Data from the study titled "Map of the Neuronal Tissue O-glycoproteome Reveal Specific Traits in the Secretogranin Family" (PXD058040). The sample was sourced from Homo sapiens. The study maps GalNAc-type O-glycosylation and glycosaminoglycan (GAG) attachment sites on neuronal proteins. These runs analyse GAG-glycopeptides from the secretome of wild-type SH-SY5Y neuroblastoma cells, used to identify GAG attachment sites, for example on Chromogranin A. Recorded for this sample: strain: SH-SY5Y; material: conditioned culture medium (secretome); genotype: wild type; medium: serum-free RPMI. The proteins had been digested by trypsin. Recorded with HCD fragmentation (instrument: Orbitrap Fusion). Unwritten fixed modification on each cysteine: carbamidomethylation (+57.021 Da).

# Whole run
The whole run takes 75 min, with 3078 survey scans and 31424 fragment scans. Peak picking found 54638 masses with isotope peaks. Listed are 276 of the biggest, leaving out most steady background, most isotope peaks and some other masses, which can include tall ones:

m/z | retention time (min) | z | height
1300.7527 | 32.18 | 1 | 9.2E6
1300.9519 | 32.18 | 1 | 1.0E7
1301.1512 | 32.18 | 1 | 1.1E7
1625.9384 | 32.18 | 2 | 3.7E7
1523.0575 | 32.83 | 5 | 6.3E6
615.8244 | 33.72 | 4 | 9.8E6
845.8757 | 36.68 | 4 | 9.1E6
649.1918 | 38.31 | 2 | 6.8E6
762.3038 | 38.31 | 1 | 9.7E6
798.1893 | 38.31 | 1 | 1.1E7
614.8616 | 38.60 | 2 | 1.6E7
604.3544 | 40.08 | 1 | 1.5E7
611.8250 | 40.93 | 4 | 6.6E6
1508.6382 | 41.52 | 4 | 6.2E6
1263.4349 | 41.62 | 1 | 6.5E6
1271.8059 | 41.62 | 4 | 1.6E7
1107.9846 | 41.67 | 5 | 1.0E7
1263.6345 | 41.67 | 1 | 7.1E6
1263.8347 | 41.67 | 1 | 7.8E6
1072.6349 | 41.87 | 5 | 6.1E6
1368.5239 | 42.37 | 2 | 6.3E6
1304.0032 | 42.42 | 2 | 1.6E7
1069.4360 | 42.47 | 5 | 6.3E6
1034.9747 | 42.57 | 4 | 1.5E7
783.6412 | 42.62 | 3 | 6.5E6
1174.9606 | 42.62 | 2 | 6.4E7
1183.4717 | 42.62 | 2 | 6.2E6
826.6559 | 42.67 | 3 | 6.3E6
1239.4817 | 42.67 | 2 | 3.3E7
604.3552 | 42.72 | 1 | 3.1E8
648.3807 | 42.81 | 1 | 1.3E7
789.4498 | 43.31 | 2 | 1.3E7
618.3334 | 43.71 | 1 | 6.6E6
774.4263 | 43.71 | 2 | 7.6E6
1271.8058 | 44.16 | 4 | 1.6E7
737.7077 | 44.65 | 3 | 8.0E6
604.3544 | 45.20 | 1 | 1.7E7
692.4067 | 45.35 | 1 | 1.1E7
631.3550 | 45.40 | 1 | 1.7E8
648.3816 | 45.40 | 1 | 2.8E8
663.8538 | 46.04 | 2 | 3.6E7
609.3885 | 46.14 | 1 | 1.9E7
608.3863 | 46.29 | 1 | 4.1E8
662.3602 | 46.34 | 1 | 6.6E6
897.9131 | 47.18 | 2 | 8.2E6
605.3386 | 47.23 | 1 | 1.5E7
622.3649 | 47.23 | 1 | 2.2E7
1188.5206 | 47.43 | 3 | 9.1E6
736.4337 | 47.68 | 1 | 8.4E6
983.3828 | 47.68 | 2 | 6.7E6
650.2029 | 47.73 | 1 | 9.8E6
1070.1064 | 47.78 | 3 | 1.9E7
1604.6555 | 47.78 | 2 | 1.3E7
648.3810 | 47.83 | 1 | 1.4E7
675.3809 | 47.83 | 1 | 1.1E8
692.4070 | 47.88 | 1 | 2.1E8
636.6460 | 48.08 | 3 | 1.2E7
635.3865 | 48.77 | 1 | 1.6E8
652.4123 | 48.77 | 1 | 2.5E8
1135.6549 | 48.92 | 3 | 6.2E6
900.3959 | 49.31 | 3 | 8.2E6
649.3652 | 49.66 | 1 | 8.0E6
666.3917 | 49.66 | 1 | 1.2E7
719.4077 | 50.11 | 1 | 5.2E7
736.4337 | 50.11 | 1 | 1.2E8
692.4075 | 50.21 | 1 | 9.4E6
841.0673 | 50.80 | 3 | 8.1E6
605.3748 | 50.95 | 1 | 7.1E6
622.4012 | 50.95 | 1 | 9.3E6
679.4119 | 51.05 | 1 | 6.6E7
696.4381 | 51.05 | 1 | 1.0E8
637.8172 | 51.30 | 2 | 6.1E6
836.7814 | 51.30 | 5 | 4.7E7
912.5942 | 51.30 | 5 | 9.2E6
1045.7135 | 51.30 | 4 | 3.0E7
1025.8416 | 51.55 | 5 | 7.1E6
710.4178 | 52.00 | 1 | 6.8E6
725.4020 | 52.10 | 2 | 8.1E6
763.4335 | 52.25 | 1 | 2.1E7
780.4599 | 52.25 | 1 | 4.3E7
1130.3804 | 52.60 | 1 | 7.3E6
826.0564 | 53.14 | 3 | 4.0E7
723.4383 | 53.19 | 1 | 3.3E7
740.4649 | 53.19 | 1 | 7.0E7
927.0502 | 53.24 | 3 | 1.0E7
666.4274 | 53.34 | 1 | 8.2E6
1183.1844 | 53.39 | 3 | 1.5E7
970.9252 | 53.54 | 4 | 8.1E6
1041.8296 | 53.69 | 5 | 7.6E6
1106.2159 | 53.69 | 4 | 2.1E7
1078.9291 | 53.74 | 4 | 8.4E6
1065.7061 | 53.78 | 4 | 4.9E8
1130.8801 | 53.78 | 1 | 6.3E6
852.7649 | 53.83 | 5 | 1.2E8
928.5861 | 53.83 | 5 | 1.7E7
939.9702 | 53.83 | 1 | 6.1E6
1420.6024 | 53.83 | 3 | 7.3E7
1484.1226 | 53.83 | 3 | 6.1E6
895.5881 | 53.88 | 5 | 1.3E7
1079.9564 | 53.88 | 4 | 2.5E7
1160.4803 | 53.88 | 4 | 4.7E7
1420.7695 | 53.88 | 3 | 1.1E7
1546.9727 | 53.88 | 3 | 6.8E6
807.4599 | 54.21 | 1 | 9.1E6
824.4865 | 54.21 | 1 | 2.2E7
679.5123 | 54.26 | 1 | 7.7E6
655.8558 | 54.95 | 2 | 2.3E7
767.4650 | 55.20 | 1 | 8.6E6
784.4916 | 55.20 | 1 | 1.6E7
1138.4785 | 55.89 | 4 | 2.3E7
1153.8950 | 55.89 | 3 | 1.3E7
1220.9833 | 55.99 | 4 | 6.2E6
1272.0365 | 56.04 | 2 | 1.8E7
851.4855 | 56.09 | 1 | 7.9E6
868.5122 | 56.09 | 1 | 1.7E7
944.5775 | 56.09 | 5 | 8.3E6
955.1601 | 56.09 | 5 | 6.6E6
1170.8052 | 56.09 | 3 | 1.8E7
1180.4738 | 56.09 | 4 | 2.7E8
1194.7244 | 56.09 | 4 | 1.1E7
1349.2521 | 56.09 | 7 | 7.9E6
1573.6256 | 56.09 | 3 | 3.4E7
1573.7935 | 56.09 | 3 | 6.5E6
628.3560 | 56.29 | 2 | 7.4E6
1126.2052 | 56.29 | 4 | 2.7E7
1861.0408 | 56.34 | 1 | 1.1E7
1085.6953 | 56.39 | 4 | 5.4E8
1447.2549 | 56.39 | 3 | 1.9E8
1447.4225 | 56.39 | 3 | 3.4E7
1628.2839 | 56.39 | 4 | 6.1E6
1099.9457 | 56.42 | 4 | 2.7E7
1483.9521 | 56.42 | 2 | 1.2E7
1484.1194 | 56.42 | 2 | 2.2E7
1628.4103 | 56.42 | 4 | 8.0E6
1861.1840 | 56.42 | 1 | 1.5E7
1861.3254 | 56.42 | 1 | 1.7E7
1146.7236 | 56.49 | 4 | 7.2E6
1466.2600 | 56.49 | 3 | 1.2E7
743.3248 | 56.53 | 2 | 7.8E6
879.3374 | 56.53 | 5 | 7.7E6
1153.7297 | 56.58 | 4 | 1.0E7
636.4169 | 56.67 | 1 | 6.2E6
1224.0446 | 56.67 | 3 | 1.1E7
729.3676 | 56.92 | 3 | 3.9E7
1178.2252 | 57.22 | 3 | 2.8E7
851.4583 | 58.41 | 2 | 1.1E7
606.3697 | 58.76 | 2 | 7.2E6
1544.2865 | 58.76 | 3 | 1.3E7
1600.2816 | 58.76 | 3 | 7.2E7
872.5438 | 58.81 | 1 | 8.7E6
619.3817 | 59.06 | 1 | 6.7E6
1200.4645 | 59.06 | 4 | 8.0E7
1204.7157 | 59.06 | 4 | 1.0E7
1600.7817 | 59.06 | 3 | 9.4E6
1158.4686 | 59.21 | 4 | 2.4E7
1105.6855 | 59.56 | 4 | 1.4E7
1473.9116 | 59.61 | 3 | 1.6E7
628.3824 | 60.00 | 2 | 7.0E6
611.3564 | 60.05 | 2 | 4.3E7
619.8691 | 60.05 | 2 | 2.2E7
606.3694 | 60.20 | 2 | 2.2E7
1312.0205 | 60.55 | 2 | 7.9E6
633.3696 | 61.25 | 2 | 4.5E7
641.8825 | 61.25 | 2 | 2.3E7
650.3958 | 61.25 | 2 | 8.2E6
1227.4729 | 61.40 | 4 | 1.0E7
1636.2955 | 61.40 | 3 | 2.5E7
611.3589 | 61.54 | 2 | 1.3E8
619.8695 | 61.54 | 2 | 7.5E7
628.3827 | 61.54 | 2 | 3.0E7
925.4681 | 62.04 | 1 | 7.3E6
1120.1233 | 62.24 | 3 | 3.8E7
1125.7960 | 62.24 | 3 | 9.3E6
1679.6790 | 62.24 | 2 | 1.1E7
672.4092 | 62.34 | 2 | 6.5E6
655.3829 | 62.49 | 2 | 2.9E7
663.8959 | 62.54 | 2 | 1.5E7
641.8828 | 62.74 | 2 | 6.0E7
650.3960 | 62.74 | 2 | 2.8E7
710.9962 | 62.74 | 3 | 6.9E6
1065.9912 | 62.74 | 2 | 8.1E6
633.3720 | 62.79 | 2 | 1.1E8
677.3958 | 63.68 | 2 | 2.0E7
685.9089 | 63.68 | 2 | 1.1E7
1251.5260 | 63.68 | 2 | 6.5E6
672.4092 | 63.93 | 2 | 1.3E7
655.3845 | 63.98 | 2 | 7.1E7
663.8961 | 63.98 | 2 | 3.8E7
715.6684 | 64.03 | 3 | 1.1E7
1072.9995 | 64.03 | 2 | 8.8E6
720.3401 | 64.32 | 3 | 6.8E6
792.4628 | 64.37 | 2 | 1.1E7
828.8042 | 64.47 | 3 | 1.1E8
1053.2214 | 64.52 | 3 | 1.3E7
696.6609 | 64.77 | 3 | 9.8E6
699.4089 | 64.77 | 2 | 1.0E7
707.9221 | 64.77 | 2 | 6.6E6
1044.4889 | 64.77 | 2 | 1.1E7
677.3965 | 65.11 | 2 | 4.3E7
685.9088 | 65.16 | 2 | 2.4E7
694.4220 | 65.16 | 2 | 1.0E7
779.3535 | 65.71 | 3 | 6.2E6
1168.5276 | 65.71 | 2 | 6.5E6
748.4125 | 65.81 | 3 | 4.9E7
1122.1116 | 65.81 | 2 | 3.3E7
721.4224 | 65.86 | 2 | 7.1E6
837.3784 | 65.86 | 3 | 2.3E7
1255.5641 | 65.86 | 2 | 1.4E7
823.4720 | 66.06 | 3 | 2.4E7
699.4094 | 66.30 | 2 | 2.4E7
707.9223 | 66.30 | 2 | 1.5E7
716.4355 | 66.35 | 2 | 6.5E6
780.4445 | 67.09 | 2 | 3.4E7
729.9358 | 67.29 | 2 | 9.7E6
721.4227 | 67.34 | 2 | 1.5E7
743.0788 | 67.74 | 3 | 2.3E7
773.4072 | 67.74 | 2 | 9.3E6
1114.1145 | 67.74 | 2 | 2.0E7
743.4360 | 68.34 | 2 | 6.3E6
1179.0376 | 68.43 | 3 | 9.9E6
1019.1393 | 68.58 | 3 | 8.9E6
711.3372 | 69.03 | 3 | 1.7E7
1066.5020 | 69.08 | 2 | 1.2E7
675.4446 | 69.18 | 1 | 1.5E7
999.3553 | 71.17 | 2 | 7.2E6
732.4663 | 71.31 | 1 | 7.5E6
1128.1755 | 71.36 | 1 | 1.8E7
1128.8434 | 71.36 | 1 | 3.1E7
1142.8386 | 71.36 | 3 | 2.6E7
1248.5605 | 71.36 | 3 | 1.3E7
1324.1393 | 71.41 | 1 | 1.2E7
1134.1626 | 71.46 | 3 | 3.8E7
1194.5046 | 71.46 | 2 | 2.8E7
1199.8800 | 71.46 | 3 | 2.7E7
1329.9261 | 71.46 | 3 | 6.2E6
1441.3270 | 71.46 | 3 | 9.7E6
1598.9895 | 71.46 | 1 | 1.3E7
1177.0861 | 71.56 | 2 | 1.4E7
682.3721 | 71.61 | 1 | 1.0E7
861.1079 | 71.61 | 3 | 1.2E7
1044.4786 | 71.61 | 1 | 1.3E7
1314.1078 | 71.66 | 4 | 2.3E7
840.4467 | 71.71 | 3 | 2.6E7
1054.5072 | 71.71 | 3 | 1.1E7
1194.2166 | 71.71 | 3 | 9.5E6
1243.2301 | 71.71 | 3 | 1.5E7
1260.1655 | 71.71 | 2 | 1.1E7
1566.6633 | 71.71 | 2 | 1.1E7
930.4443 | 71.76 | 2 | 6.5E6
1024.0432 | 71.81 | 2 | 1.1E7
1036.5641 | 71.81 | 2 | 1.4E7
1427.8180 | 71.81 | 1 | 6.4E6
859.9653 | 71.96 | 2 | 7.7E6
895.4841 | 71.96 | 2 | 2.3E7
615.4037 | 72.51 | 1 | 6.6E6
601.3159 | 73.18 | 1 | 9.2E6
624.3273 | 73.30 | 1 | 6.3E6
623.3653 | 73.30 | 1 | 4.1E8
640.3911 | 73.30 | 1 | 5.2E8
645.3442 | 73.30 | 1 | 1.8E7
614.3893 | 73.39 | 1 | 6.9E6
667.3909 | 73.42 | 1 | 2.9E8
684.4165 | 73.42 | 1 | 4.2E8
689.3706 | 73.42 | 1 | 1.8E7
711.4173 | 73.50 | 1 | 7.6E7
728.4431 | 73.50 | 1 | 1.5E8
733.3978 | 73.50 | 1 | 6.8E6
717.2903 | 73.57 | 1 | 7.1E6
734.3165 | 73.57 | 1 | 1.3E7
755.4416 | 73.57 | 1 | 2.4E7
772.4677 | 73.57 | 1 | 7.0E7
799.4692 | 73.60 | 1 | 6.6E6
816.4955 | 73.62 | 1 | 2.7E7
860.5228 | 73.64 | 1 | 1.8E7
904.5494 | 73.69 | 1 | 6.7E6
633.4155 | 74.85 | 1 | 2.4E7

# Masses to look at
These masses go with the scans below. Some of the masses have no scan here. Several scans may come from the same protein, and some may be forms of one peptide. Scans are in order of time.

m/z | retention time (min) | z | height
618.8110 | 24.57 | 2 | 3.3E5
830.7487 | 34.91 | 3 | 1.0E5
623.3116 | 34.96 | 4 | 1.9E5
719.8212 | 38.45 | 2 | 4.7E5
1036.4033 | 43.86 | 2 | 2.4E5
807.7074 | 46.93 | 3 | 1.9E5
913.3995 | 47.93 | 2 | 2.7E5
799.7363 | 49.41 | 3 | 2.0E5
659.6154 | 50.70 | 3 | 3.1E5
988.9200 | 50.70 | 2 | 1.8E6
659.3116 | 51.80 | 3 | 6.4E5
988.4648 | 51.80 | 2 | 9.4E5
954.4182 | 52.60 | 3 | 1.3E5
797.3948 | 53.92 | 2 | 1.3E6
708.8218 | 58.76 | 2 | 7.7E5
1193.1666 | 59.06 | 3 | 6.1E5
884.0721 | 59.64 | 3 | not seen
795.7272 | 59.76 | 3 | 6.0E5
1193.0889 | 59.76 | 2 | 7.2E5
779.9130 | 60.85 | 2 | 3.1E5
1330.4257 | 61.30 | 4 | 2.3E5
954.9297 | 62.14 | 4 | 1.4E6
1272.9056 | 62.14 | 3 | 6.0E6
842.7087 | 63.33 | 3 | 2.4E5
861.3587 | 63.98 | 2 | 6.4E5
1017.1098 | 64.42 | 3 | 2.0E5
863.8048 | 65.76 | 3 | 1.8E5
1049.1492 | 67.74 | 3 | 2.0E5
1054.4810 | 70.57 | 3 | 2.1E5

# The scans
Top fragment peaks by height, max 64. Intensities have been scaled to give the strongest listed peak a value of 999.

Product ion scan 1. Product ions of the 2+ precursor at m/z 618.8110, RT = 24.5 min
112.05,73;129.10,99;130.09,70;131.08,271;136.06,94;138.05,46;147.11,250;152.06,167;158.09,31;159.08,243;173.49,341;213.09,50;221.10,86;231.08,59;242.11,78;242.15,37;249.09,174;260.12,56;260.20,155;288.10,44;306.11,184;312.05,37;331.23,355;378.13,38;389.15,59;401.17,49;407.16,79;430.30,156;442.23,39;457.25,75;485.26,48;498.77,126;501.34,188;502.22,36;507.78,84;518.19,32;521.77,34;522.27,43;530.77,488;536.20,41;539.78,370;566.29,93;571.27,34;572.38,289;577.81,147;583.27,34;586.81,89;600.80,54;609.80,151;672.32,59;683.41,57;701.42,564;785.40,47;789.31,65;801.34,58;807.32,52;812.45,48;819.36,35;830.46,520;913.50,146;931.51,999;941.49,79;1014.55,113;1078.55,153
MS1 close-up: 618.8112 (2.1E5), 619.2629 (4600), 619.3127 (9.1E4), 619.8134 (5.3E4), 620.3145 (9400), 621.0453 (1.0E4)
Peptide: no peptide assigned

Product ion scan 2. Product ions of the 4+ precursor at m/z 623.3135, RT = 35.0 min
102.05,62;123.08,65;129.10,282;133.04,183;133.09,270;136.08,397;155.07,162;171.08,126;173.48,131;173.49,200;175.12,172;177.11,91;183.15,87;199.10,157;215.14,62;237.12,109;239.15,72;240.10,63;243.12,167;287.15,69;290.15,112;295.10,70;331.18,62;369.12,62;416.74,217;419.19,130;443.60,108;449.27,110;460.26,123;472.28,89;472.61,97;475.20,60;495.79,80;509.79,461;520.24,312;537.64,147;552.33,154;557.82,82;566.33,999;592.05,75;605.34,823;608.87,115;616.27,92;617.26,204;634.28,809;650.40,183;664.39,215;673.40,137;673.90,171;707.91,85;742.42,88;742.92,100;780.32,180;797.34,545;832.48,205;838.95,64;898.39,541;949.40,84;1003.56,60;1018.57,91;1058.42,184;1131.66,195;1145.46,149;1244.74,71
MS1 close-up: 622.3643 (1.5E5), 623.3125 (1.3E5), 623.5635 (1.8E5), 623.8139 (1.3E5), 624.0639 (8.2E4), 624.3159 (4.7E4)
Peptide: KVVSVHPGDVLITSCTYNTEDR
Match probability: 99%
Other contenders: none close
Protein: Dopamine beta-hydroxylase (DBH, P09172)
Fragment matches:
y1	175.12
y2	290.15
y3	419.19
y4	520.24
y5	634.28
y6	797.34
y7	898.39
y8	1058.42
y9	1145.46
b6	650.40
b9^2	460.26
b10	1018.57
b10^2	509.79
b11	1131.66
b11^2	566.33
b12	1244.74
b13^2	673.40
b13^3	449.27
y5-H2O	616.27
y5-NH3	617.26
y6-NH3	780.32
b11-NH3^2	557.82
b13-H2O^2	664.39
b14-H2O^2	707.91
int(IT)	215.14
immonium E	102.05
immonium C(cam)	133.04
immonium Y	136.08
b13^2 iso1	673.90

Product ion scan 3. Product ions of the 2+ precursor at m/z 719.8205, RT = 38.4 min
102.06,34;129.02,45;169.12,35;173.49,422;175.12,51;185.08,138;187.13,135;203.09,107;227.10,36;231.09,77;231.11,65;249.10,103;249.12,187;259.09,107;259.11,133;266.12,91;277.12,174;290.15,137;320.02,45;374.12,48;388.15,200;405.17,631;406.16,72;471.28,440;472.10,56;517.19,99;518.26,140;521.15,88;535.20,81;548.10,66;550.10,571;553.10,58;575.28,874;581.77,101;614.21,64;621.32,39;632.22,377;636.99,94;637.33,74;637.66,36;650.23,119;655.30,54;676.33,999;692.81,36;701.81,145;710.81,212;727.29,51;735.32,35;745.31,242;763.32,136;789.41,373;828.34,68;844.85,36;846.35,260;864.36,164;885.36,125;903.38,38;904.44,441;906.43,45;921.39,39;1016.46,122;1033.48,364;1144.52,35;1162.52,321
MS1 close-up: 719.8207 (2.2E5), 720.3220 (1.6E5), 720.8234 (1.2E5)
Peptide: EFEEDLTGIDDR
Match probability: 99%
Other contenders: none close
Protein: Retinol-binding protein 1 (RBP1, P09455)
Fragment matches:
y1	175.12
y2	290.15
y3	405.17
y4	518.26
y5	575.28
y6	676.33
y7	789.41
y8	904.44
y9	1033.48
y10	1162.52
y10^2	581.77
y11^2	655.30
b2	277.12
b3	406.16
b4	535.20
b5	650.23
b6	763.32
b7	864.36
b8	921.39
y10-H2O	1144.52
b2-H2O	259.11
b3-H2O	388.15
b4-H2O	517.19
b5-H2O	632.22
b6-H2O	745.31
b7-H2O	846.35
b8-H2O	903.38
b9-H2O	1016.46
a1	102.06
a2	249.12
a6	735.32
precursor-H2O^2	710.81
int(EE)	259.09
int(EED)	374.12

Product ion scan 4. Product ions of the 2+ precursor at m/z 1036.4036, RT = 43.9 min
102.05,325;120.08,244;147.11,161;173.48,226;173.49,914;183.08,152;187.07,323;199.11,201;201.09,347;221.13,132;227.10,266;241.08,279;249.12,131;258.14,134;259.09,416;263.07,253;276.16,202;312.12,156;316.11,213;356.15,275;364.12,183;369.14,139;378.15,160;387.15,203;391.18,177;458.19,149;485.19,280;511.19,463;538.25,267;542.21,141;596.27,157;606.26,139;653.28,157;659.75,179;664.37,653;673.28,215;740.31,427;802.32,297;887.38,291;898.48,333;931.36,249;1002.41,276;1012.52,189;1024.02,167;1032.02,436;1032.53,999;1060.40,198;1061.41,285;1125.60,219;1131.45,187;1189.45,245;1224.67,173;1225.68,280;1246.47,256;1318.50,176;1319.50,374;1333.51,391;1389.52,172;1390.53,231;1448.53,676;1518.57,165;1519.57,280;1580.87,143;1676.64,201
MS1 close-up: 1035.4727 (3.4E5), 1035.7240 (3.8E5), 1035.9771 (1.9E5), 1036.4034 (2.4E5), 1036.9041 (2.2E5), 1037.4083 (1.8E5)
Peptide: FTM[+15.9949]DLDSDEDFSDFDEK
Match probability: 99%
Other contenders: none close
Protein: DNA topoisomerase 2-alpha (TOP2A, P11388)
Fragment matches:
y1	147.11
y2	276.16
y3	391.18
y4	538.25
y5	653.28
y6	740.31
y7	887.38
y8	1002.41
y9	1131.45
y10	1246.47
y11	1333.51
y12	1448.53
y14	1676.64
b2	249.12
b4	511.19
y2-H2O	258.14
b3-H2O	378.15
b5-H2O	606.26
a2	221.13
int(TM[+15.9949]D)	364.12
immonium E	102.05
immonium F	120.08
Apparently also in the isolation window: REEEEEEEEEAEAGEEAVPEEEGPTVVLNPHPSLGYK/4 at m/z 1034.97, with y6 664.37, b5 673.28, b6 802.32, y8 898.48, b7 931.36, y9 1012.52, b8 1060.40, y10 1125.60, b9 1189.45, y11 1224.67, b10 1318.50, b11 1389.52, b12 1518.57

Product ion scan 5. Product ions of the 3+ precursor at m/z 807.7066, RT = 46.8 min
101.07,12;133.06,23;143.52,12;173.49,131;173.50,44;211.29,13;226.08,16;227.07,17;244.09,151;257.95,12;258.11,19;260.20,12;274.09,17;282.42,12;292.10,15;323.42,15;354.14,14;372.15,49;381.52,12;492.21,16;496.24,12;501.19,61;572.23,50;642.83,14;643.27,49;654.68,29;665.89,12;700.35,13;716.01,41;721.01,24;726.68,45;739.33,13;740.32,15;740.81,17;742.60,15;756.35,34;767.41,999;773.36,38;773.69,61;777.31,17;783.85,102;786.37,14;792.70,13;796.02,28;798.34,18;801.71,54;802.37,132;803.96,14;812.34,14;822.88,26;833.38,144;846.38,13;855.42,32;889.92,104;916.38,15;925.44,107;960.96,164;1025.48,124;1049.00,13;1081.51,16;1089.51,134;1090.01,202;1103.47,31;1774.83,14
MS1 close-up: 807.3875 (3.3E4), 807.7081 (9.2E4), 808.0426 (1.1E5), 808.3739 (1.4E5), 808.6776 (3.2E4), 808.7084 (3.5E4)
Peptide: DQQEAALVDM[+15.9949]VNDGVEDLRCK
Match probability: 90%
Other contenders: none close
Protein: Glutathione S-transferase P (GSTP1, P09211)
Fragment matches:
y13^2	783.85
y14^2	833.38
y15^2	889.92
y16^2	925.44
y17^2	960.96
y18^2	1025.48
y19^2	1089.51
y19^3	726.68
b2	244.09
b3	372.15
b4	501.19
b5	572.23
b6	643.27
b7	756.35
b8	855.42
b2-H2O	226.08
b2-NH3	227.07
b3-H2O	354.14
b7-NH3	739.33
precursor-CH4SO^3	786.37
precursor-H2O^3	801.71
immonium Q	101.07
y19^2 iso1	1090.01

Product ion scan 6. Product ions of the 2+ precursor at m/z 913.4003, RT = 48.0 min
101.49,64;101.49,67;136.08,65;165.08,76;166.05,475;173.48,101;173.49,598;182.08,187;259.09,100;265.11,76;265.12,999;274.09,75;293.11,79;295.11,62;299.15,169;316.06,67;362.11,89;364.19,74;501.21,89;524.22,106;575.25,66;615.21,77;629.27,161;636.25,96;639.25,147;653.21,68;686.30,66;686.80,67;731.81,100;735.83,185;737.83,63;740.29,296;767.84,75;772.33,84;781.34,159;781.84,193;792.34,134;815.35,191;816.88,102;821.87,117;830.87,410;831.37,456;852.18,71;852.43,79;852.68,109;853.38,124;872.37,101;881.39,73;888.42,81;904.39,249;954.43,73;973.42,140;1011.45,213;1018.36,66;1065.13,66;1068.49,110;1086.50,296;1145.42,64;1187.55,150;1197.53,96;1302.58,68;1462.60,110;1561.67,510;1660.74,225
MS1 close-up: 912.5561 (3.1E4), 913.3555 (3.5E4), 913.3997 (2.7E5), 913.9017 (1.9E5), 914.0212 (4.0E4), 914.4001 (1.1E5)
Peptide: SHFEQWGTLTDCVVM[+15.9949]
Match probability: 99%
Other contenders: none close
Protein: Heterogeneous nuclear ribonucleoprotein A1 (HNRNPA1, P09651) (or a close relative)
Fragment matches:
y1	166.05
y2	265.12
y3	364.19
y4	524.22
y5	639.25
y6	740.29
y7	853.38
y8	954.43
y9	1011.45
y10	1197.53
b4	501.21
b5	629.27
b6	815.35
b7	872.37
b8	973.42
b9	1086.50
b10	1187.55
b11	1302.58
b12	1462.60
b12^2	731.81
b13	1561.67
b13^2	781.34
b14	1660.74
b14^2	830.87
b9-H2O	1068.49
b13-H2O^2	772.33
b14-H2O^2	821.87
precursor-H2O^2	904.39
b13^2 iso1	781.84
b14^2 iso1	831.37

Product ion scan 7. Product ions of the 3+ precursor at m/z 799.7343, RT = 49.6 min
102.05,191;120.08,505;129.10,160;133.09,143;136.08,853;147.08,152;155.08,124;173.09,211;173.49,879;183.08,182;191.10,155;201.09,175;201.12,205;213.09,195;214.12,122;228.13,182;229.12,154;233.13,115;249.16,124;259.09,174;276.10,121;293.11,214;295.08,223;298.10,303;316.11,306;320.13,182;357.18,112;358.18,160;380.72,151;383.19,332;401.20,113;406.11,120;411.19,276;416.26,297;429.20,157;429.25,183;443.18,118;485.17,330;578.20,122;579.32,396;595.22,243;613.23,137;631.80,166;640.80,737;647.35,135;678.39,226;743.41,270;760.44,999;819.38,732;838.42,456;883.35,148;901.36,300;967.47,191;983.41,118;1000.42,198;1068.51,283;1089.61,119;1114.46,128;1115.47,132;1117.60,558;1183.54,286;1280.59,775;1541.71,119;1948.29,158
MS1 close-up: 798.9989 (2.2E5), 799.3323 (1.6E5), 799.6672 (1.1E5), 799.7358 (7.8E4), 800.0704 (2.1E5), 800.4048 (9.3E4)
Peptide: KYQLNLPPYPDTECVYRLQ
Match probability: 99%
Other contenders: none close
Protein: NAD(P)H-hydrate epimerase (NAXE, Q8NCW5)
Fragment matches:
y1	147.08
y3	416.26
y4	579.32
y5	678.39
y6	838.42
y7	967.47
y8	1068.51
y9	1183.54
y10	1280.59
y10^2	640.80
y13^2	819.38
b5	647.35
b6	760.44
b6^2	380.72
b7^2	429.25
b9	1117.60
y10-H2O^2	631.80
b6-NH3	743.41
a9	1089.61
int(PD)	213.09
int(LN)	228.13
int(PPY)	358.18
int(PDTE)	443.18
immonium E	102.05
immonium Y	136.08

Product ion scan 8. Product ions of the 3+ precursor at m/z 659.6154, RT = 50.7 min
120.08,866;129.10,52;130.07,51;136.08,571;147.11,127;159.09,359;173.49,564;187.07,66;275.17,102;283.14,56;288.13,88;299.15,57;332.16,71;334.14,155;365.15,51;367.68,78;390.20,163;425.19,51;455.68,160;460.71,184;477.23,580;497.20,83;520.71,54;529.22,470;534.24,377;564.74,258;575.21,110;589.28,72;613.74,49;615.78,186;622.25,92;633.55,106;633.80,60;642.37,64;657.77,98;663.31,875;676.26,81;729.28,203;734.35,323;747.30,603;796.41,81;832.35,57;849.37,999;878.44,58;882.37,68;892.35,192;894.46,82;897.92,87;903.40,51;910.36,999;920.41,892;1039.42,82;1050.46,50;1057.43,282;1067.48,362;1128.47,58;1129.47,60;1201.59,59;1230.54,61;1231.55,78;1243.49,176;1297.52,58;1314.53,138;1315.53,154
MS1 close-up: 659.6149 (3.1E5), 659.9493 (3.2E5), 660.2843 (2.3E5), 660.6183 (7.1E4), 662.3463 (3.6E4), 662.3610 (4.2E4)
Peptide: WTDGDTAYFADAWSDQK
Match probability: 98%
Other contenders: none close
Protein: Dopamine beta-hydroxylase (DBH, P09172)
Fragment matches:
y1	147.11
y2	275.17
y3	390.20
y4	477.23
y5	663.31
y5^2	332.16
y6	734.35
y6^2	367.68
y7	849.37
y7^2	425.19
y8	920.41
y8^2	460.71
y9	1067.48
y9^2	534.24
y10	1230.54
y10^2	615.78
b2	288.13
b5	575.21
b6	676.26
b7	747.30
b8	910.36
b9	1057.43
b10	1128.47
b11	1243.49
b12	1314.53
y1-H2O	129.10
y7-NH3	832.35
y9-NH3	1050.46
b7-H2O	729.28
b8-H2O	892.35
b9-H2O	1039.42
a8	882.37
int(AD)	187.07
int(FAD)	334.14
int(YFAD)	497.20
immonium F	120.08
immonium Y	136.08
immonium W	159.09
b10 iso1	1129.47
y10 iso1	1231.55
b12 iso1	1315.53

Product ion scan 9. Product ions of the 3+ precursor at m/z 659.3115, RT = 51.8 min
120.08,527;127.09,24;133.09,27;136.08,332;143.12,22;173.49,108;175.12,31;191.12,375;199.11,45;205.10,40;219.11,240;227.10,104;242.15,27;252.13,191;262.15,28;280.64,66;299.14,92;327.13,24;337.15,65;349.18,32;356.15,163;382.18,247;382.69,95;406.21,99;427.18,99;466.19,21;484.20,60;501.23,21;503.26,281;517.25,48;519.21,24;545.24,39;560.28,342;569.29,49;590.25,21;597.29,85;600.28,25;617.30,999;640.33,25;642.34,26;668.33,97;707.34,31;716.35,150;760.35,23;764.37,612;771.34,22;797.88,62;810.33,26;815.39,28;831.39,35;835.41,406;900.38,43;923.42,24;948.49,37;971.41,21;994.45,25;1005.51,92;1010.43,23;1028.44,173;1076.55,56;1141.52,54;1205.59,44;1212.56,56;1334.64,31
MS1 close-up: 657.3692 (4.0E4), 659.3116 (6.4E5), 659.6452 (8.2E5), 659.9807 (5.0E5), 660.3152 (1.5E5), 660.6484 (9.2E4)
Peptide: AFYYPEEAGLAFGGPGSSR
Match probability: 99%
Other contenders: none close
Protein: Dopamine beta-hydroxylase (DBH, P09172)
Fragment matches:
y1	175.12
y2	262.15
y3	349.18
y4	406.21
y5	503.26
y5^2	252.13
y6	560.28
y6^2	280.64
y7	617.30
y8	764.37
y8^2	382.69
y9	835.41
y10	948.49
y11	1005.51
y12	1076.55
y13	1205.59
y14	1334.64
y15^2	716.35
y16^2	797.88
b2	219.11
b3	382.18
b4	545.24
b6	771.34
b7	900.38
b8	971.41
b9	1028.44
b10	1141.52
b11	1212.56
y7-NH3	600.28
y15-H2O^2	707.34
b9-H2O	1010.43
a2	191.12
a4	517.25
int(PE-CO)	199.11
int(FG)	205.10
int(PE)	227.10
int(AGL)	242.15
int(YY-CO)	299.14
int(YY)	327.13
int(PEE)	356.15
int(PEEA)	427.18
int(PEEAG)	484.20
int(YPEE)	519.21
int(PEEAGL)	597.29
immonium F	120.08
immonium Y	136.08

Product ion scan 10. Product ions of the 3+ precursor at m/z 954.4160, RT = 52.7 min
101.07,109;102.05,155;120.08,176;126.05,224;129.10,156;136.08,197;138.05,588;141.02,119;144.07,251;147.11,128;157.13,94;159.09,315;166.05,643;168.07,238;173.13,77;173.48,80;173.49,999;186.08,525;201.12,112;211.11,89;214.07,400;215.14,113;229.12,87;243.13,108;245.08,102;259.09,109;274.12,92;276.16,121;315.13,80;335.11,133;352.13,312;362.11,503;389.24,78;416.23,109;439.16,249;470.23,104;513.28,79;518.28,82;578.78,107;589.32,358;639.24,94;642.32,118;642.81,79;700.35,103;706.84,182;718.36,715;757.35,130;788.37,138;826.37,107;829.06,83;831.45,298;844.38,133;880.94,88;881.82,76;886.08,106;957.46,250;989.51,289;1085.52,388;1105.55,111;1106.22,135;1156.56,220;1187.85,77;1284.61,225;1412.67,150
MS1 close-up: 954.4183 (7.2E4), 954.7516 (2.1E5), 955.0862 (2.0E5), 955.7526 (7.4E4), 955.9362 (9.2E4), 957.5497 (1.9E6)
Peptide: RQDLEDSLQAQQYFADANEAESWM[+15.9949]
Match probability: 95%
Other contenders: none close
Protein: Spectrin alpha chain, non-erythrocytic 1 (SPTAN1, Q13813)
Fragment matches:
y1	166.05
y2	352.13
y3	439.16
y5	639.24
b4	513.28
b5	642.32
b6	757.35
b7	844.38
b8	957.46
b9	1085.52
b10	1156.56
b10^2	578.78
b11	1284.61
b11^2	642.81
b12	1412.67
b12^2	706.84
b13^2	788.37
b7-H2O	826.37
b8-H2O^2	470.23
int(ANE)	315.13
immonium Q	101.07
immonium E	102.05
immonium F	120.08
immonium Y	136.08
immonium W	159.09

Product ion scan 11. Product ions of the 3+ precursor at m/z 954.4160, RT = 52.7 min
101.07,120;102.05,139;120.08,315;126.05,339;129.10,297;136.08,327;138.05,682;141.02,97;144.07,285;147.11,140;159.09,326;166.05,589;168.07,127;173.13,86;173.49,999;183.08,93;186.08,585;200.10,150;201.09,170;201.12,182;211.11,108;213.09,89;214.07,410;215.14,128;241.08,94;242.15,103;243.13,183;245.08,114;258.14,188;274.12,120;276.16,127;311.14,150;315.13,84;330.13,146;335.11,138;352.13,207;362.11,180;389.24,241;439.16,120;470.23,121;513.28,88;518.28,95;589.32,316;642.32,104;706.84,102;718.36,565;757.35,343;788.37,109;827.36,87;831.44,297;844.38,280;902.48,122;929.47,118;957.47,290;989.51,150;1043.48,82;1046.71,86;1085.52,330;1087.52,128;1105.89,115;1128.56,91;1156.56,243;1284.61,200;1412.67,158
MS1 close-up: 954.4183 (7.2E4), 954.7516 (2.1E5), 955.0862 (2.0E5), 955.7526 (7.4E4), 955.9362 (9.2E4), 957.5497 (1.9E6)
The same precursor as scan 10 and at about the same time. The peaks in common include scan 10's b10, b11, b12, b12^2, b13^2, y1, y2 and y3.
Peptide: RQDLEDSLQAQQYFADANEAESWM[+15.9949]
Match probability: 95%
Other contenders: none close
Protein: Spectrin alpha chain, non-erythrocytic 1 (SPTAN1, Q13813)
Fragment matches:
y1	166.05
y2	352.13
y3	439.16
b4	513.28
b5	642.32
b6	757.35
b7	844.38
b8	957.47
b9	1085.52
b10	1156.56
b11	1284.61
b12	1412.67
b12^2	706.84
b13^2	788.37
b8-H2O^2	470.23
a8	929.47
a10	1128.56
int(ANE)	315.13
int(EAE)	330.13
immonium Q	101.07
immonium E	102.05
immonium F	120.08
immonium Y	136.08
immonium W	159.09

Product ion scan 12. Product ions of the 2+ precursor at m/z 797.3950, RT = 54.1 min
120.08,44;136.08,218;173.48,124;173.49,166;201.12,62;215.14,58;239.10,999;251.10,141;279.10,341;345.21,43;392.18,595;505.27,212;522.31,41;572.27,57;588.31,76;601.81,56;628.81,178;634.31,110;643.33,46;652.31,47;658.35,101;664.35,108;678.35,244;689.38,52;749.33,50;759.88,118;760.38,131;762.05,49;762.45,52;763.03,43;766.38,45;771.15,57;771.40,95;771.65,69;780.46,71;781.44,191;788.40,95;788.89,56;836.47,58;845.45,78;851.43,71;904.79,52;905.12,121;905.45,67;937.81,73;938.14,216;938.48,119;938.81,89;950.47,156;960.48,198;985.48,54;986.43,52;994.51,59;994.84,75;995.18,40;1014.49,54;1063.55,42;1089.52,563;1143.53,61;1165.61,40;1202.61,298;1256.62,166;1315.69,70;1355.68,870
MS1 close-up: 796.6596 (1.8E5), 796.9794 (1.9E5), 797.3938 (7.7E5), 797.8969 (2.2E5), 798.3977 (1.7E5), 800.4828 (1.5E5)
Peptide: DYLIEDGTVHLVYG
Match probability: 99%
Other contenders: none close
Protein: Dopamine beta-hydroxylase (DBH, P09172)
Fragment matches:
y2	239.10
y5	588.31
y8	845.45
y9	960.48
y10	1089.52
y11	1202.61
y11^2	601.81
y12	1315.69
y12^2	658.35
b2	279.10
b3	392.18
b4	505.27
b5	634.31
b6	749.33
b10	1143.53
b10^2	572.27
b11	1256.62
b11^2	628.81
b12	1355.68
b12^2	678.35
b13^2	759.88
a2	251.10
precursor-NH3^2	788.89
int(TV)	201.12
immonium Y	136.08
b13^2 iso1	760.38

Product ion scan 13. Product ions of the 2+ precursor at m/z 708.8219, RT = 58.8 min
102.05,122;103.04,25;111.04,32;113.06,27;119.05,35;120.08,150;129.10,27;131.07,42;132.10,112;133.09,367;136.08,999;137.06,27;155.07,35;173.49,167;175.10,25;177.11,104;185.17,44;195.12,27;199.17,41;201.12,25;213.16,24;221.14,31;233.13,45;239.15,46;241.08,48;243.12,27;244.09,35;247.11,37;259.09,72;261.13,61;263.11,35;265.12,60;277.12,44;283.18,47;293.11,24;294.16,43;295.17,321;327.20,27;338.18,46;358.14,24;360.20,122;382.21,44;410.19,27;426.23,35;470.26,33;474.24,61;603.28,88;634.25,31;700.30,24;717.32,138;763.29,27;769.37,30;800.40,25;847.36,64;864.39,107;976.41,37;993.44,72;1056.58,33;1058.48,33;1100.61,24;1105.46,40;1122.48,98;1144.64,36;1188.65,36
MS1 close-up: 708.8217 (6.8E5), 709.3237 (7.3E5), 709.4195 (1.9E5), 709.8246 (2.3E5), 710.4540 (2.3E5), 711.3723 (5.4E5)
Peptide: M[+15.9949]LVNENFEEYL
Match probability: 99%
Other contenders: none close
Protein: Retinol-binding protein 1 (RBP1, P09455)
Fragment matches:
y1	132.10
y2	295.17
b2	261.13
b3	360.20
b4	474.24
b5	603.28
b6	717.32
b7	864.39
b8	993.44
b9	1122.48
b7-NH3	847.36
b8-NH3	976.41
b9-CH4SO	1058.48
b9-NH3	1105.46
a2	233.13
int(LV-CO)	185.17
int(LV)	213.16
int(EE-H2O)	241.08
int(NE)	244.09
int(EE)	259.09
int(EY-CO)	265.12
int(FE)	277.12
int(EY)	293.11
int(LVN)	327.20
int(NEN)	358.14
immonium E	102.05
immonium F	120.08
immonium Y	136.08

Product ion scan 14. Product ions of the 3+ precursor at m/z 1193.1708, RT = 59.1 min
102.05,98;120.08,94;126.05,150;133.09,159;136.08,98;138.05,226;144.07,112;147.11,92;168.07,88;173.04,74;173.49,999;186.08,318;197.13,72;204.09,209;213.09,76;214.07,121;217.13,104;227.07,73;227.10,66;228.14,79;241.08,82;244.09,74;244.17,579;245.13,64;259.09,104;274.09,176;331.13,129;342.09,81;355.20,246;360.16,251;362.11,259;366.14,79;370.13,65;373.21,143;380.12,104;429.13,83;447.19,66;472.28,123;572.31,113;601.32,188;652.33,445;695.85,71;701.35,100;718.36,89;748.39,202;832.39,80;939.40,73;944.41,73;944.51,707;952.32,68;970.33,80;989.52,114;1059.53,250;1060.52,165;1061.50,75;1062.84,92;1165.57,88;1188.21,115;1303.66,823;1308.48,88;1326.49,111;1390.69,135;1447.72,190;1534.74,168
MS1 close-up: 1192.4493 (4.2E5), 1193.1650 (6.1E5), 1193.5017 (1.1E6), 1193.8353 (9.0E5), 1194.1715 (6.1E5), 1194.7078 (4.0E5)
Peptide: EDDSSSDSFENLEEESNESGSPFDPVFEVEPK
Match probability: 90%
Other contenders: none close
Protein: Activity-dependent neuroprotector homeobox protein (ADNP, Q9H2P0)
Fragment matches:
y1	147.11
y2	244.17
y3	373.21
y4	472.28
y5	601.32
y6	748.39
y8	944.51
y9	1059.53
y11	1303.66
y11^2	652.33
y12	1390.69
y12^2	695.85
y13	1447.72
y14	1534.74
b9	970.33
b12	1326.49
y3-H2O	355.20
b2-H2O	227.07
b3-H2O	342.09
b4-H2O	429.13
b9-H2O	952.32
b12-H2O	1308.48
a1	102.05
int(PV)	197.13
int(DP)	213.09
int(PF-CO)	217.13
int(EP)	227.10
int(NL)	228.14
int(EE-H2O)	241.08
int(EN)	244.09
int(PF)	245.13
int(EE)	259.09
int(ESN)	331.13
int(PFD)	360.16
int(SPFD)	447.19
int(PVFEV)	572.31
int(PVFEVE)	701.35
immonium F	120.08

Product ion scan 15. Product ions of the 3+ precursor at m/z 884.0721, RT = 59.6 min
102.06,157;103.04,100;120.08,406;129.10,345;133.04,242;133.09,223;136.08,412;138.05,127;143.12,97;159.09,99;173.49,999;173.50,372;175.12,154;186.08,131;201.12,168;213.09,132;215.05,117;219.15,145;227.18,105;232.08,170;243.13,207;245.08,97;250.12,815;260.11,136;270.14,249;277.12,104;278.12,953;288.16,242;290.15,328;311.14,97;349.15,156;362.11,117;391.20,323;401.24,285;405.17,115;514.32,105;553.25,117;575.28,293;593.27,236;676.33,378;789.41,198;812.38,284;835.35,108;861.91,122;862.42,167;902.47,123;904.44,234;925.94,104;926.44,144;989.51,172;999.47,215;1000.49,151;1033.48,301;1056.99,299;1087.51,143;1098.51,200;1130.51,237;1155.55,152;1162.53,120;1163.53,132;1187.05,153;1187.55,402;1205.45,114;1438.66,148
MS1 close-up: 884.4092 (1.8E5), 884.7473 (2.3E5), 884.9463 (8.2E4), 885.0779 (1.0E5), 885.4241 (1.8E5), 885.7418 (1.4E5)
Against scan 3, this peptide measures about 1211.57 Da heavier. Shared peaks include that scan's y2, y3, y5, y6, y7, y8, y9 and y10.
Peptide: NYIM[+15.9949]DFQVGKEFEEDLTGIDDR
Match probability: 99%
Other contenders: none close
Protein: Retinol-binding protein 1 (RBP1, P09455)
Fragment matches:
y1	175.12
y2	290.15
y3	405.17
y5	575.28
y6	676.33
y7	789.41
y8	904.44
y9	1033.48
y10	1162.53
y14^2	812.38
y15^2	861.91
y16^2	925.94
y17^2	999.47
y18^2	1056.99
y19^2	1130.51
y20^2	1187.05
b2	278.12
b3	391.20
y19-CH4SO^2	1098.51
b2-H2O	260.11
a2	250.12
int(ED)	245.08
int(EF)	277.12
immonium E	102.06
immonium F	120.08
immonium Y	136.08
y15^2 iso1	862.42
y16^2 iso1	926.44
y10 iso1	1163.53
y20^2 iso1	1187.55

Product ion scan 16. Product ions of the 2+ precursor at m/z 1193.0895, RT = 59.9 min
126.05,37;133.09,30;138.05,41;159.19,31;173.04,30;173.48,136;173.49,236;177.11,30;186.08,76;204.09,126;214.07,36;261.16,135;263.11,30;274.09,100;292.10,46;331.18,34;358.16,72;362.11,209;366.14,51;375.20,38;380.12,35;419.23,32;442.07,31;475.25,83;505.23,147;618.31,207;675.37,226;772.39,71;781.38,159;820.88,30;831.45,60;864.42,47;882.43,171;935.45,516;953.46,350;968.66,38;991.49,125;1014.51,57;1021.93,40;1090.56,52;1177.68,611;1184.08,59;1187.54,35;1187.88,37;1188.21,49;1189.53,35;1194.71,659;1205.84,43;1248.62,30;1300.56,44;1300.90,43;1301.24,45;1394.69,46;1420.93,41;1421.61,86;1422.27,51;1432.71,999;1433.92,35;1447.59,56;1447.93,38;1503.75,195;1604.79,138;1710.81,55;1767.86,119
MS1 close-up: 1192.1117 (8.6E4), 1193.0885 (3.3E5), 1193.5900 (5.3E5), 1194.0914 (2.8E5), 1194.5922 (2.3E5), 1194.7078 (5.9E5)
Peptide: DIEFIYTAPSSAVCGVSLDVGGK
Match probability: 99%
Other contenders: none close
Protein: Metalloproteinase inhibitor 2 (TIMP2, P16035)
Fragment matches:
y3	261.16
y5	475.25
y7	675.37
y9	831.45
y10	991.49
y11	1090.56
y13	1248.62
y15	1432.71
y16	1503.75
y17	1604.79
y18	1767.86
y20^2	1014.51
b3	358.16
b4	505.23
b5	618.31
b6	781.38
b7	882.43
b8	953.46
b13	1394.69
b16	1710.81
b7-H2O	864.42
b8-H2O	935.45
precursor-H2O^2	1184.08

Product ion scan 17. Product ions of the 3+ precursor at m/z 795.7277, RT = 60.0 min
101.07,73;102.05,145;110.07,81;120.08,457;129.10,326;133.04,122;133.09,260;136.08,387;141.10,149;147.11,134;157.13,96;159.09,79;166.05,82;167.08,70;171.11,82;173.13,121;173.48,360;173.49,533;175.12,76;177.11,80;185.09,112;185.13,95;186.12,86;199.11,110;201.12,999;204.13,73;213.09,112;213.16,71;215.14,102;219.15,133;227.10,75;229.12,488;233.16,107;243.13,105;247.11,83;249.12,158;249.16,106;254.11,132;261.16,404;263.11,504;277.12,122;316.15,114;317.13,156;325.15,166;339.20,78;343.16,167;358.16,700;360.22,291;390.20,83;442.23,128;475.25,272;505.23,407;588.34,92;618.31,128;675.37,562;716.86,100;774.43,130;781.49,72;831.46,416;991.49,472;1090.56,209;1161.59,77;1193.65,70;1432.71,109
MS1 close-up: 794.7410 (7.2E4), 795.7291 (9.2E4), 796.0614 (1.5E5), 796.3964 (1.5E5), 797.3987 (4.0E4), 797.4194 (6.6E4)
Same neutral mass as scan 16, at another charge and at about the same time. Shared peaks include that scan's b5, y3, y5, y7, y9, y10, y11 and y15.
Peptide: DIEFIYTAPSSAVCGVSLDVGGK
Match probability: 99%
Other contenders: none close
Protein: Metalloproteinase inhibitor 2 (TIMP2, P16035)
Fragment matches:
y1	147.11
y2	204.13
y3	261.16
y4	360.22
y5	475.25
y6	588.34
y7	675.37
y8	774.43
y9	831.46
y10	991.49
y11	1090.56
y12	1161.59
y15	1432.71
y15^2	716.86
b2	229.12
b3	358.16
b4	505.23
b5	618.31
y1-H2O	129.10
y2-H2O	186.12
a2	201.12
int(PS-H2O)	167.08
int(AV)	171.11
int(PS)	185.09
int(IE-CO)	215.14
int(IE)	243.13
int(EF-CO)	249.12
int(EF)	277.12
int(SLD)	316.15
int(VCG)	317.13
int(APSS)	343.16
int(IEF)	390.20
int(PSSAV)	442.23
immonium E	102.05
immonium F	120.08
immonium C(cam)	133.04
immonium Y	136.08

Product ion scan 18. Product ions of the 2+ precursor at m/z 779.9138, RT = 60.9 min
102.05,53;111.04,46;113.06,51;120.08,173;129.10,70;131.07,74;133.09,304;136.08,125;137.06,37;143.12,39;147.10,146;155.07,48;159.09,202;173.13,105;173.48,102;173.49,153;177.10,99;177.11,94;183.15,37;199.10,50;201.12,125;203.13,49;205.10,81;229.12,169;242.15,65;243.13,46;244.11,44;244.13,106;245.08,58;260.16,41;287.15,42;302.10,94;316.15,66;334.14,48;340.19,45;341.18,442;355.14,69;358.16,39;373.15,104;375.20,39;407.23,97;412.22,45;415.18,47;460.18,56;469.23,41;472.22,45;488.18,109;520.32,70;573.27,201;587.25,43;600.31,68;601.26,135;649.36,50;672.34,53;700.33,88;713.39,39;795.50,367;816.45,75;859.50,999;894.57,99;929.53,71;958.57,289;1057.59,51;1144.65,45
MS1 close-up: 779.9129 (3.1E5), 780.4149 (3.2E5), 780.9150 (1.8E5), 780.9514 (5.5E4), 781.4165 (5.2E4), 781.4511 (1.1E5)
Peptide: LDEGWVPLEIM[+15.9949]IK
Match probability: 99%
Other contenders: none close
Protein: Lupus La protein (SSB, P05455)
Fragment matches:
y3	407.23
y4	520.32
y5	649.36
y7	859.50
y8	958.57
y9	1144.65
b2	229.12
b3	358.16
b4	415.18
b5	601.26
b6	700.33
y1-H2O	129.10
y7-CH4SO	795.50
y8-CH4SO	894.57
a2	201.12
a5	573.27
a6	672.34
int(DEG)	302.10
int(PLE)	340.19
int(EGW-H2O)	355.14
int(EGW)	373.15
int(EGWV)	472.22
int(DEGW)	488.18
int(PLEIM[+15.9949])	600.31
int(PLEIM[+15.9949]I)	713.39
immonium E	102.05
immonium W	159.09

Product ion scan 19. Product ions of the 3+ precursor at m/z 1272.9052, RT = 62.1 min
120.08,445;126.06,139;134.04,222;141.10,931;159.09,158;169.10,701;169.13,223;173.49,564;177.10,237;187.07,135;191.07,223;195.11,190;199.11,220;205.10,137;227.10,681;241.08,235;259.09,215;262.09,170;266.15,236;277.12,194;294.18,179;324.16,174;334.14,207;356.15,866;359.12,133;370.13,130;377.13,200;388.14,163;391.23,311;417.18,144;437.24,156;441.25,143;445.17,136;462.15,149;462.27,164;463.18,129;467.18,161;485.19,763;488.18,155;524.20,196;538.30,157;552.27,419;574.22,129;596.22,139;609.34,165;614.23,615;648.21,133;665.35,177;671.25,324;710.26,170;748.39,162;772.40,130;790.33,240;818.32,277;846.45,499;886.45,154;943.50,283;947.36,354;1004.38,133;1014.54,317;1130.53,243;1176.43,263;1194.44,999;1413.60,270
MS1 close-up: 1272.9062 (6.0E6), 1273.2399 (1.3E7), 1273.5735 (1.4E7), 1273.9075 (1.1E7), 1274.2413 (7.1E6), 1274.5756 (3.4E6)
Peptide: APPPVFYNKPPEIDITCWDADPVPEEEEGFEGGD
Match probability: 90%
Other contenders: none close
Protein: Drebrin (DBN1, Q16643)
Fragment matches:
y1	134.04
y2	191.07
y4	377.13
y5	524.20
y7	710.26
y11	1194.44
b2	169.10
b3	266.15
b5	462.27
b6	609.34
b7	772.40
b8	886.45
b9	1014.54
y4-H2O	359.12
y11-H2O	1176.43
a2	141.10
int(PPV)	294.18
int(PPE)	324.16
int(EGF)	334.14
int(PEE)	356.15
int(EEE-H2O)	370.13
int(EEE)	388.14
int(PPPV)	391.23
int(PPEI)	437.24
int(PPVF)	441.25
int(CWD)	462.15
int(EEGF)	463.18
int(PEEE)	485.19
int(WDAD)	488.18
int(PPPVF)	538.30
int(PPEID)	552.27
int(PEEEE)	614.23
int(PPEIDI)	665.35
int(PEEEEG)	671.25
immonium F	120.08
immonium W	159.09

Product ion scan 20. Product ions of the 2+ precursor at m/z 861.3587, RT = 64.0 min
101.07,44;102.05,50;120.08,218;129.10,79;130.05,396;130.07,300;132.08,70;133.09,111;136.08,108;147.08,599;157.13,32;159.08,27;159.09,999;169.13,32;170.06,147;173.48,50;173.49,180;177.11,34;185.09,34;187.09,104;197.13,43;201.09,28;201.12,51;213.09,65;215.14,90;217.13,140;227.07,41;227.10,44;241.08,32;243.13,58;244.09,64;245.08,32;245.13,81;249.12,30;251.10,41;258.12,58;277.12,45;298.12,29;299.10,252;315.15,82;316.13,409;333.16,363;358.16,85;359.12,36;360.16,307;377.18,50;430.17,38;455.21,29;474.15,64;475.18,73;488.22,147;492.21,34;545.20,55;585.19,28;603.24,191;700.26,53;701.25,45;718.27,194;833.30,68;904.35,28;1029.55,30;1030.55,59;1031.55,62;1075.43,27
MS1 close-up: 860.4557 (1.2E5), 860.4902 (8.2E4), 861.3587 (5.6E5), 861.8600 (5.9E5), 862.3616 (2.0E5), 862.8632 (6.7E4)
Peptide: unassigned

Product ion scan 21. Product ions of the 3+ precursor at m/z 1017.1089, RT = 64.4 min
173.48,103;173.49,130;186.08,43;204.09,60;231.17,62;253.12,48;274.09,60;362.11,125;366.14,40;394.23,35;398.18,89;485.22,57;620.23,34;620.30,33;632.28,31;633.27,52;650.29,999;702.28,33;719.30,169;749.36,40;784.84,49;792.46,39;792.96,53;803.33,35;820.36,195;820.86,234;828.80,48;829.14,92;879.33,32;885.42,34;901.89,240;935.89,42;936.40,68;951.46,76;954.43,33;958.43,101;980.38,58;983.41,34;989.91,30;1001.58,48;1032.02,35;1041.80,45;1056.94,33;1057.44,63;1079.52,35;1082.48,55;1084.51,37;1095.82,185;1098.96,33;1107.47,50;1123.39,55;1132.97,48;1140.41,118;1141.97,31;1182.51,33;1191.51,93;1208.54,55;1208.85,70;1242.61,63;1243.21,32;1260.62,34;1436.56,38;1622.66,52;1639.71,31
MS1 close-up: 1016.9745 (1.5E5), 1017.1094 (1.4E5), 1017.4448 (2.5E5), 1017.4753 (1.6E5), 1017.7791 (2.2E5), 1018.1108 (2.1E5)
Peptide: FNNEDVCTCPQASVSQQFTSVPWNSF
Match probability: 90%
Other contenders: none close
Protein: Dopamine beta-hydroxylase (DBH, P09172)
Fragment matches:
y2	253.12
y5	650.29
y6	749.36
y9	1084.51
b5	620.23
b6	719.30
b7	879.33
b8	980.38
b9	1140.41
b12	1436.56
b14	1622.66
y5-H2O	632.28
y5-NH3	633.27
b6-NH3	702.28
b9-NH3	1123.39
int(PWN)	398.18
int(PWNS)	485.22

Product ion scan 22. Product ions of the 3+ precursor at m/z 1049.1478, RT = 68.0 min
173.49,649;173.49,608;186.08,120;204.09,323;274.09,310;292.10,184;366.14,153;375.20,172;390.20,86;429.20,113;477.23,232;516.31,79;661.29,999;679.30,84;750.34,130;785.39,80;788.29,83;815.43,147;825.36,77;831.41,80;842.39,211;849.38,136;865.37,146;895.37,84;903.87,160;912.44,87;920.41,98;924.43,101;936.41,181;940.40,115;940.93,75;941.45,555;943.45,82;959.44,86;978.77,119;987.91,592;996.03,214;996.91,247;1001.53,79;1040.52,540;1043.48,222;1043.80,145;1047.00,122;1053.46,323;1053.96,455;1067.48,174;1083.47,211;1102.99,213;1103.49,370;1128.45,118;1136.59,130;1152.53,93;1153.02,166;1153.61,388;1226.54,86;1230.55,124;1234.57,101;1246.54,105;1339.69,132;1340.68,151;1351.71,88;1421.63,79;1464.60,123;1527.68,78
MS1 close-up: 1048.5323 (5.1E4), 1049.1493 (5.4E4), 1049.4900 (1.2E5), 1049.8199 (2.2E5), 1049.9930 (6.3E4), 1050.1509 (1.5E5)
Peptide: GELENADLVVLWTDGDTAYFADAW[+15.9949]SDQK
Match probability: 90%
Other contenders: none close
Protein: Dopamine beta-hydroxylase (DBH, P09172)
Fragment matches:
y3	390.20
y4	477.23
y5	679.30
y6	750.34
y7	865.37
y8	936.41
y9	1083.47
y10	1246.54
y16^2	903.87
y17^2	996.91
y18^2	1053.46
y19^2	1102.99
y20^2	1152.53
b4	429.20
b8	842.39
b9	941.45
b10	1040.52
b11	1153.61
b12	1339.69
y5-H2O	661.29
y16-NH3^2	895.37
y17-H2O^2	987.91
b8-NH3	825.36
b9-NH3	924.43
b11-NH3	1136.59
y18^2 iso1	1053.96
y19^2 iso1	1103.49
b12 iso1	1340.68

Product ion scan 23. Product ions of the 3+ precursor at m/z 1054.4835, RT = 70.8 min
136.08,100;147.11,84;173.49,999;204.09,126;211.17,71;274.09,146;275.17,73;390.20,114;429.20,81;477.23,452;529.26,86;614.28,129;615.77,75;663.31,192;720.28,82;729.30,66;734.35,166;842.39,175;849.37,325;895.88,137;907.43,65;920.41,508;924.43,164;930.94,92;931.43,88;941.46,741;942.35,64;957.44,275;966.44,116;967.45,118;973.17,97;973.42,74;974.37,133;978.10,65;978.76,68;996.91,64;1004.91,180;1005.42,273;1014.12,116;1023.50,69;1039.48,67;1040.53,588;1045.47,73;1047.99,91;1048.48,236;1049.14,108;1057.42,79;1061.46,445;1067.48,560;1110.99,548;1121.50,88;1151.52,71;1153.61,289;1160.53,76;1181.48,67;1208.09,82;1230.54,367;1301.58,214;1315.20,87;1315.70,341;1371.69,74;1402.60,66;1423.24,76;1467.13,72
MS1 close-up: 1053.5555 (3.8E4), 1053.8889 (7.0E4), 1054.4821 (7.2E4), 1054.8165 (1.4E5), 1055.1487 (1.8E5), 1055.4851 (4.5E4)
Compared with scan 22, this peptide measures about 16.01 Da heavier. Shared peaks include scan 22's b4, b8, b9, b10, b11, y3 and y4. Moved by the same mass, divided by the ion's charge: that scan's y17^2 to 1004.91, y18^2 to 1061.46, y19^2 to 1110.99, y20^2 to 1160.53.
Peptide: GELENADLVVLW[+31.9898]TDGDTAYFADAWSDQK
Match probability: 90%
Other contenders: none close
Protein: Dopamine beta-hydroxylase (DBH, P09172)
Fragment matches:
y1	147.11
y2	275.17
y3	390.20
y4	477.23
y5	663.31
y6	734.35
y7	849.37
y8	920.41
y9	1067.48
y10	1230.54
y10^2	615.77
y11	1301.58
y16^2	895.88
y17^2	1004.91
y18^2	1061.46
y19^2	1110.99
y20^2	1160.53
b4	429.20
b6	614.28
b7	729.30
b8	842.39
b9	941.46
b10	1040.53
b11	1153.61
b12	1371.69
y20-H2O^2	1151.52
b9-NH3	924.43
b10-NH3	1023.50
precursor-H2O^3	1048.48
immonium Y	136.08
y17^2 iso1	1005.42

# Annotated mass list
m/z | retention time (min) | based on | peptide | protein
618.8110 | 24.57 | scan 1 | unassigned | -
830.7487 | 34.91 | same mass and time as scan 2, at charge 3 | KVVSVHPGDVLITSCTYNTEDR | DBH
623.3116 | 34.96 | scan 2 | KVVSVHPGDVLITSCTYNTEDR | DBH
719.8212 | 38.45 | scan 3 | EFEEDLTGIDDR | RBP1
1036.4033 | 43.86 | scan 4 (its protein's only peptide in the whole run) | FTM[+15.9949]DLDSDEDFSDFDEK | TOP2A (rests on one peptide)
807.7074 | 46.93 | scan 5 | DQQEAALVDM[+15.9949]VNDGVEDLRCK | GSTP1
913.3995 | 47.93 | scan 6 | SHFEQWGTLTDCVVM[+15.9949] | HNRNPA1 (or a close relative)
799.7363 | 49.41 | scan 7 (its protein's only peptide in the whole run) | KYQLNLPPYPDTECVYRLQ | NAXE (rests on one peptide)
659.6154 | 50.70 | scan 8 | WTDGDTAYFADAWSDQK | DBH
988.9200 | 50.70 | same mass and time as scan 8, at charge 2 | WTDGDTAYFADAWSDQK | DBH
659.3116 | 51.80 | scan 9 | AFYYPEEAGLAFGGPGSSR | DBH
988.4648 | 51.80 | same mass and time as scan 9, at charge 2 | AFYYPEEAGLAFGGPGSSR | DBH
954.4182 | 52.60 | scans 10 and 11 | RQDLEDSLQAQQYFADANEAESWM[+15.9949] | SPTAN1
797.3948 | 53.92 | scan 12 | DYLIEDGTVHLVYG | DBH
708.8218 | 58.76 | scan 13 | M[+15.9949]LVNENFEEYL | RBP1
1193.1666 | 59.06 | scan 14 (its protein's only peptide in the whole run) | EDDSSSDSFENLEEESNESGSPFDPVFEVEPK | ADNP (rests on one peptide)
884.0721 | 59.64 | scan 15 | NYIM[+15.9949]DFQVGKEFEEDLTGIDDR | RBP1
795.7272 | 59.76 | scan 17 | DIEFIYTAPSSAVCGVSLDVGGK | TIMP2
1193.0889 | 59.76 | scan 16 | DIEFIYTAPSSAVCGVSLDVGGK | TIMP2
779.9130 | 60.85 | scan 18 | LDEGWVPLEIM[+15.9949]IK | SSB
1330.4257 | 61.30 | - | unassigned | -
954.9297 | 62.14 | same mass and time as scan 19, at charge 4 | APPPVFYNKPPEIDITCWDADPVPEEEEGFEGGD | DBN1
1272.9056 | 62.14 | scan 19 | APPPVFYNKPPEIDITCWDADPVPEEEEGFEGGD | DBN1
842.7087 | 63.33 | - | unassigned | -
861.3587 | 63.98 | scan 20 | unassigned | -
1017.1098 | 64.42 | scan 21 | FNNEDVCTCPQASVSQQFTSVPWNSF | DBH
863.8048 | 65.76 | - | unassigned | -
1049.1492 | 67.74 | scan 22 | GELENADLVVLWTDGDTAYFADAW[+15.9949]SDQK | DBH
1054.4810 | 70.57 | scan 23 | GELENADLVVLW[+31.9898]TDGDTAYFADAWSDQK | DBH

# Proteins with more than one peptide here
- Scans 2, 8, 9, 12, 21, 22 and 23: 6 peptides of Dopamine beta-hydroxylase (DBH, P09172). These scans cover residues 93-120, 158-171, 308-326, 452-473 and 522-547 of its 617 residues.
- Scans 3, 13 and 15: 3 peptides of Retinol-binding protein 1 (RBP1, P09455). These scans cover residues 11-21 and 60-81 of its 135 residues.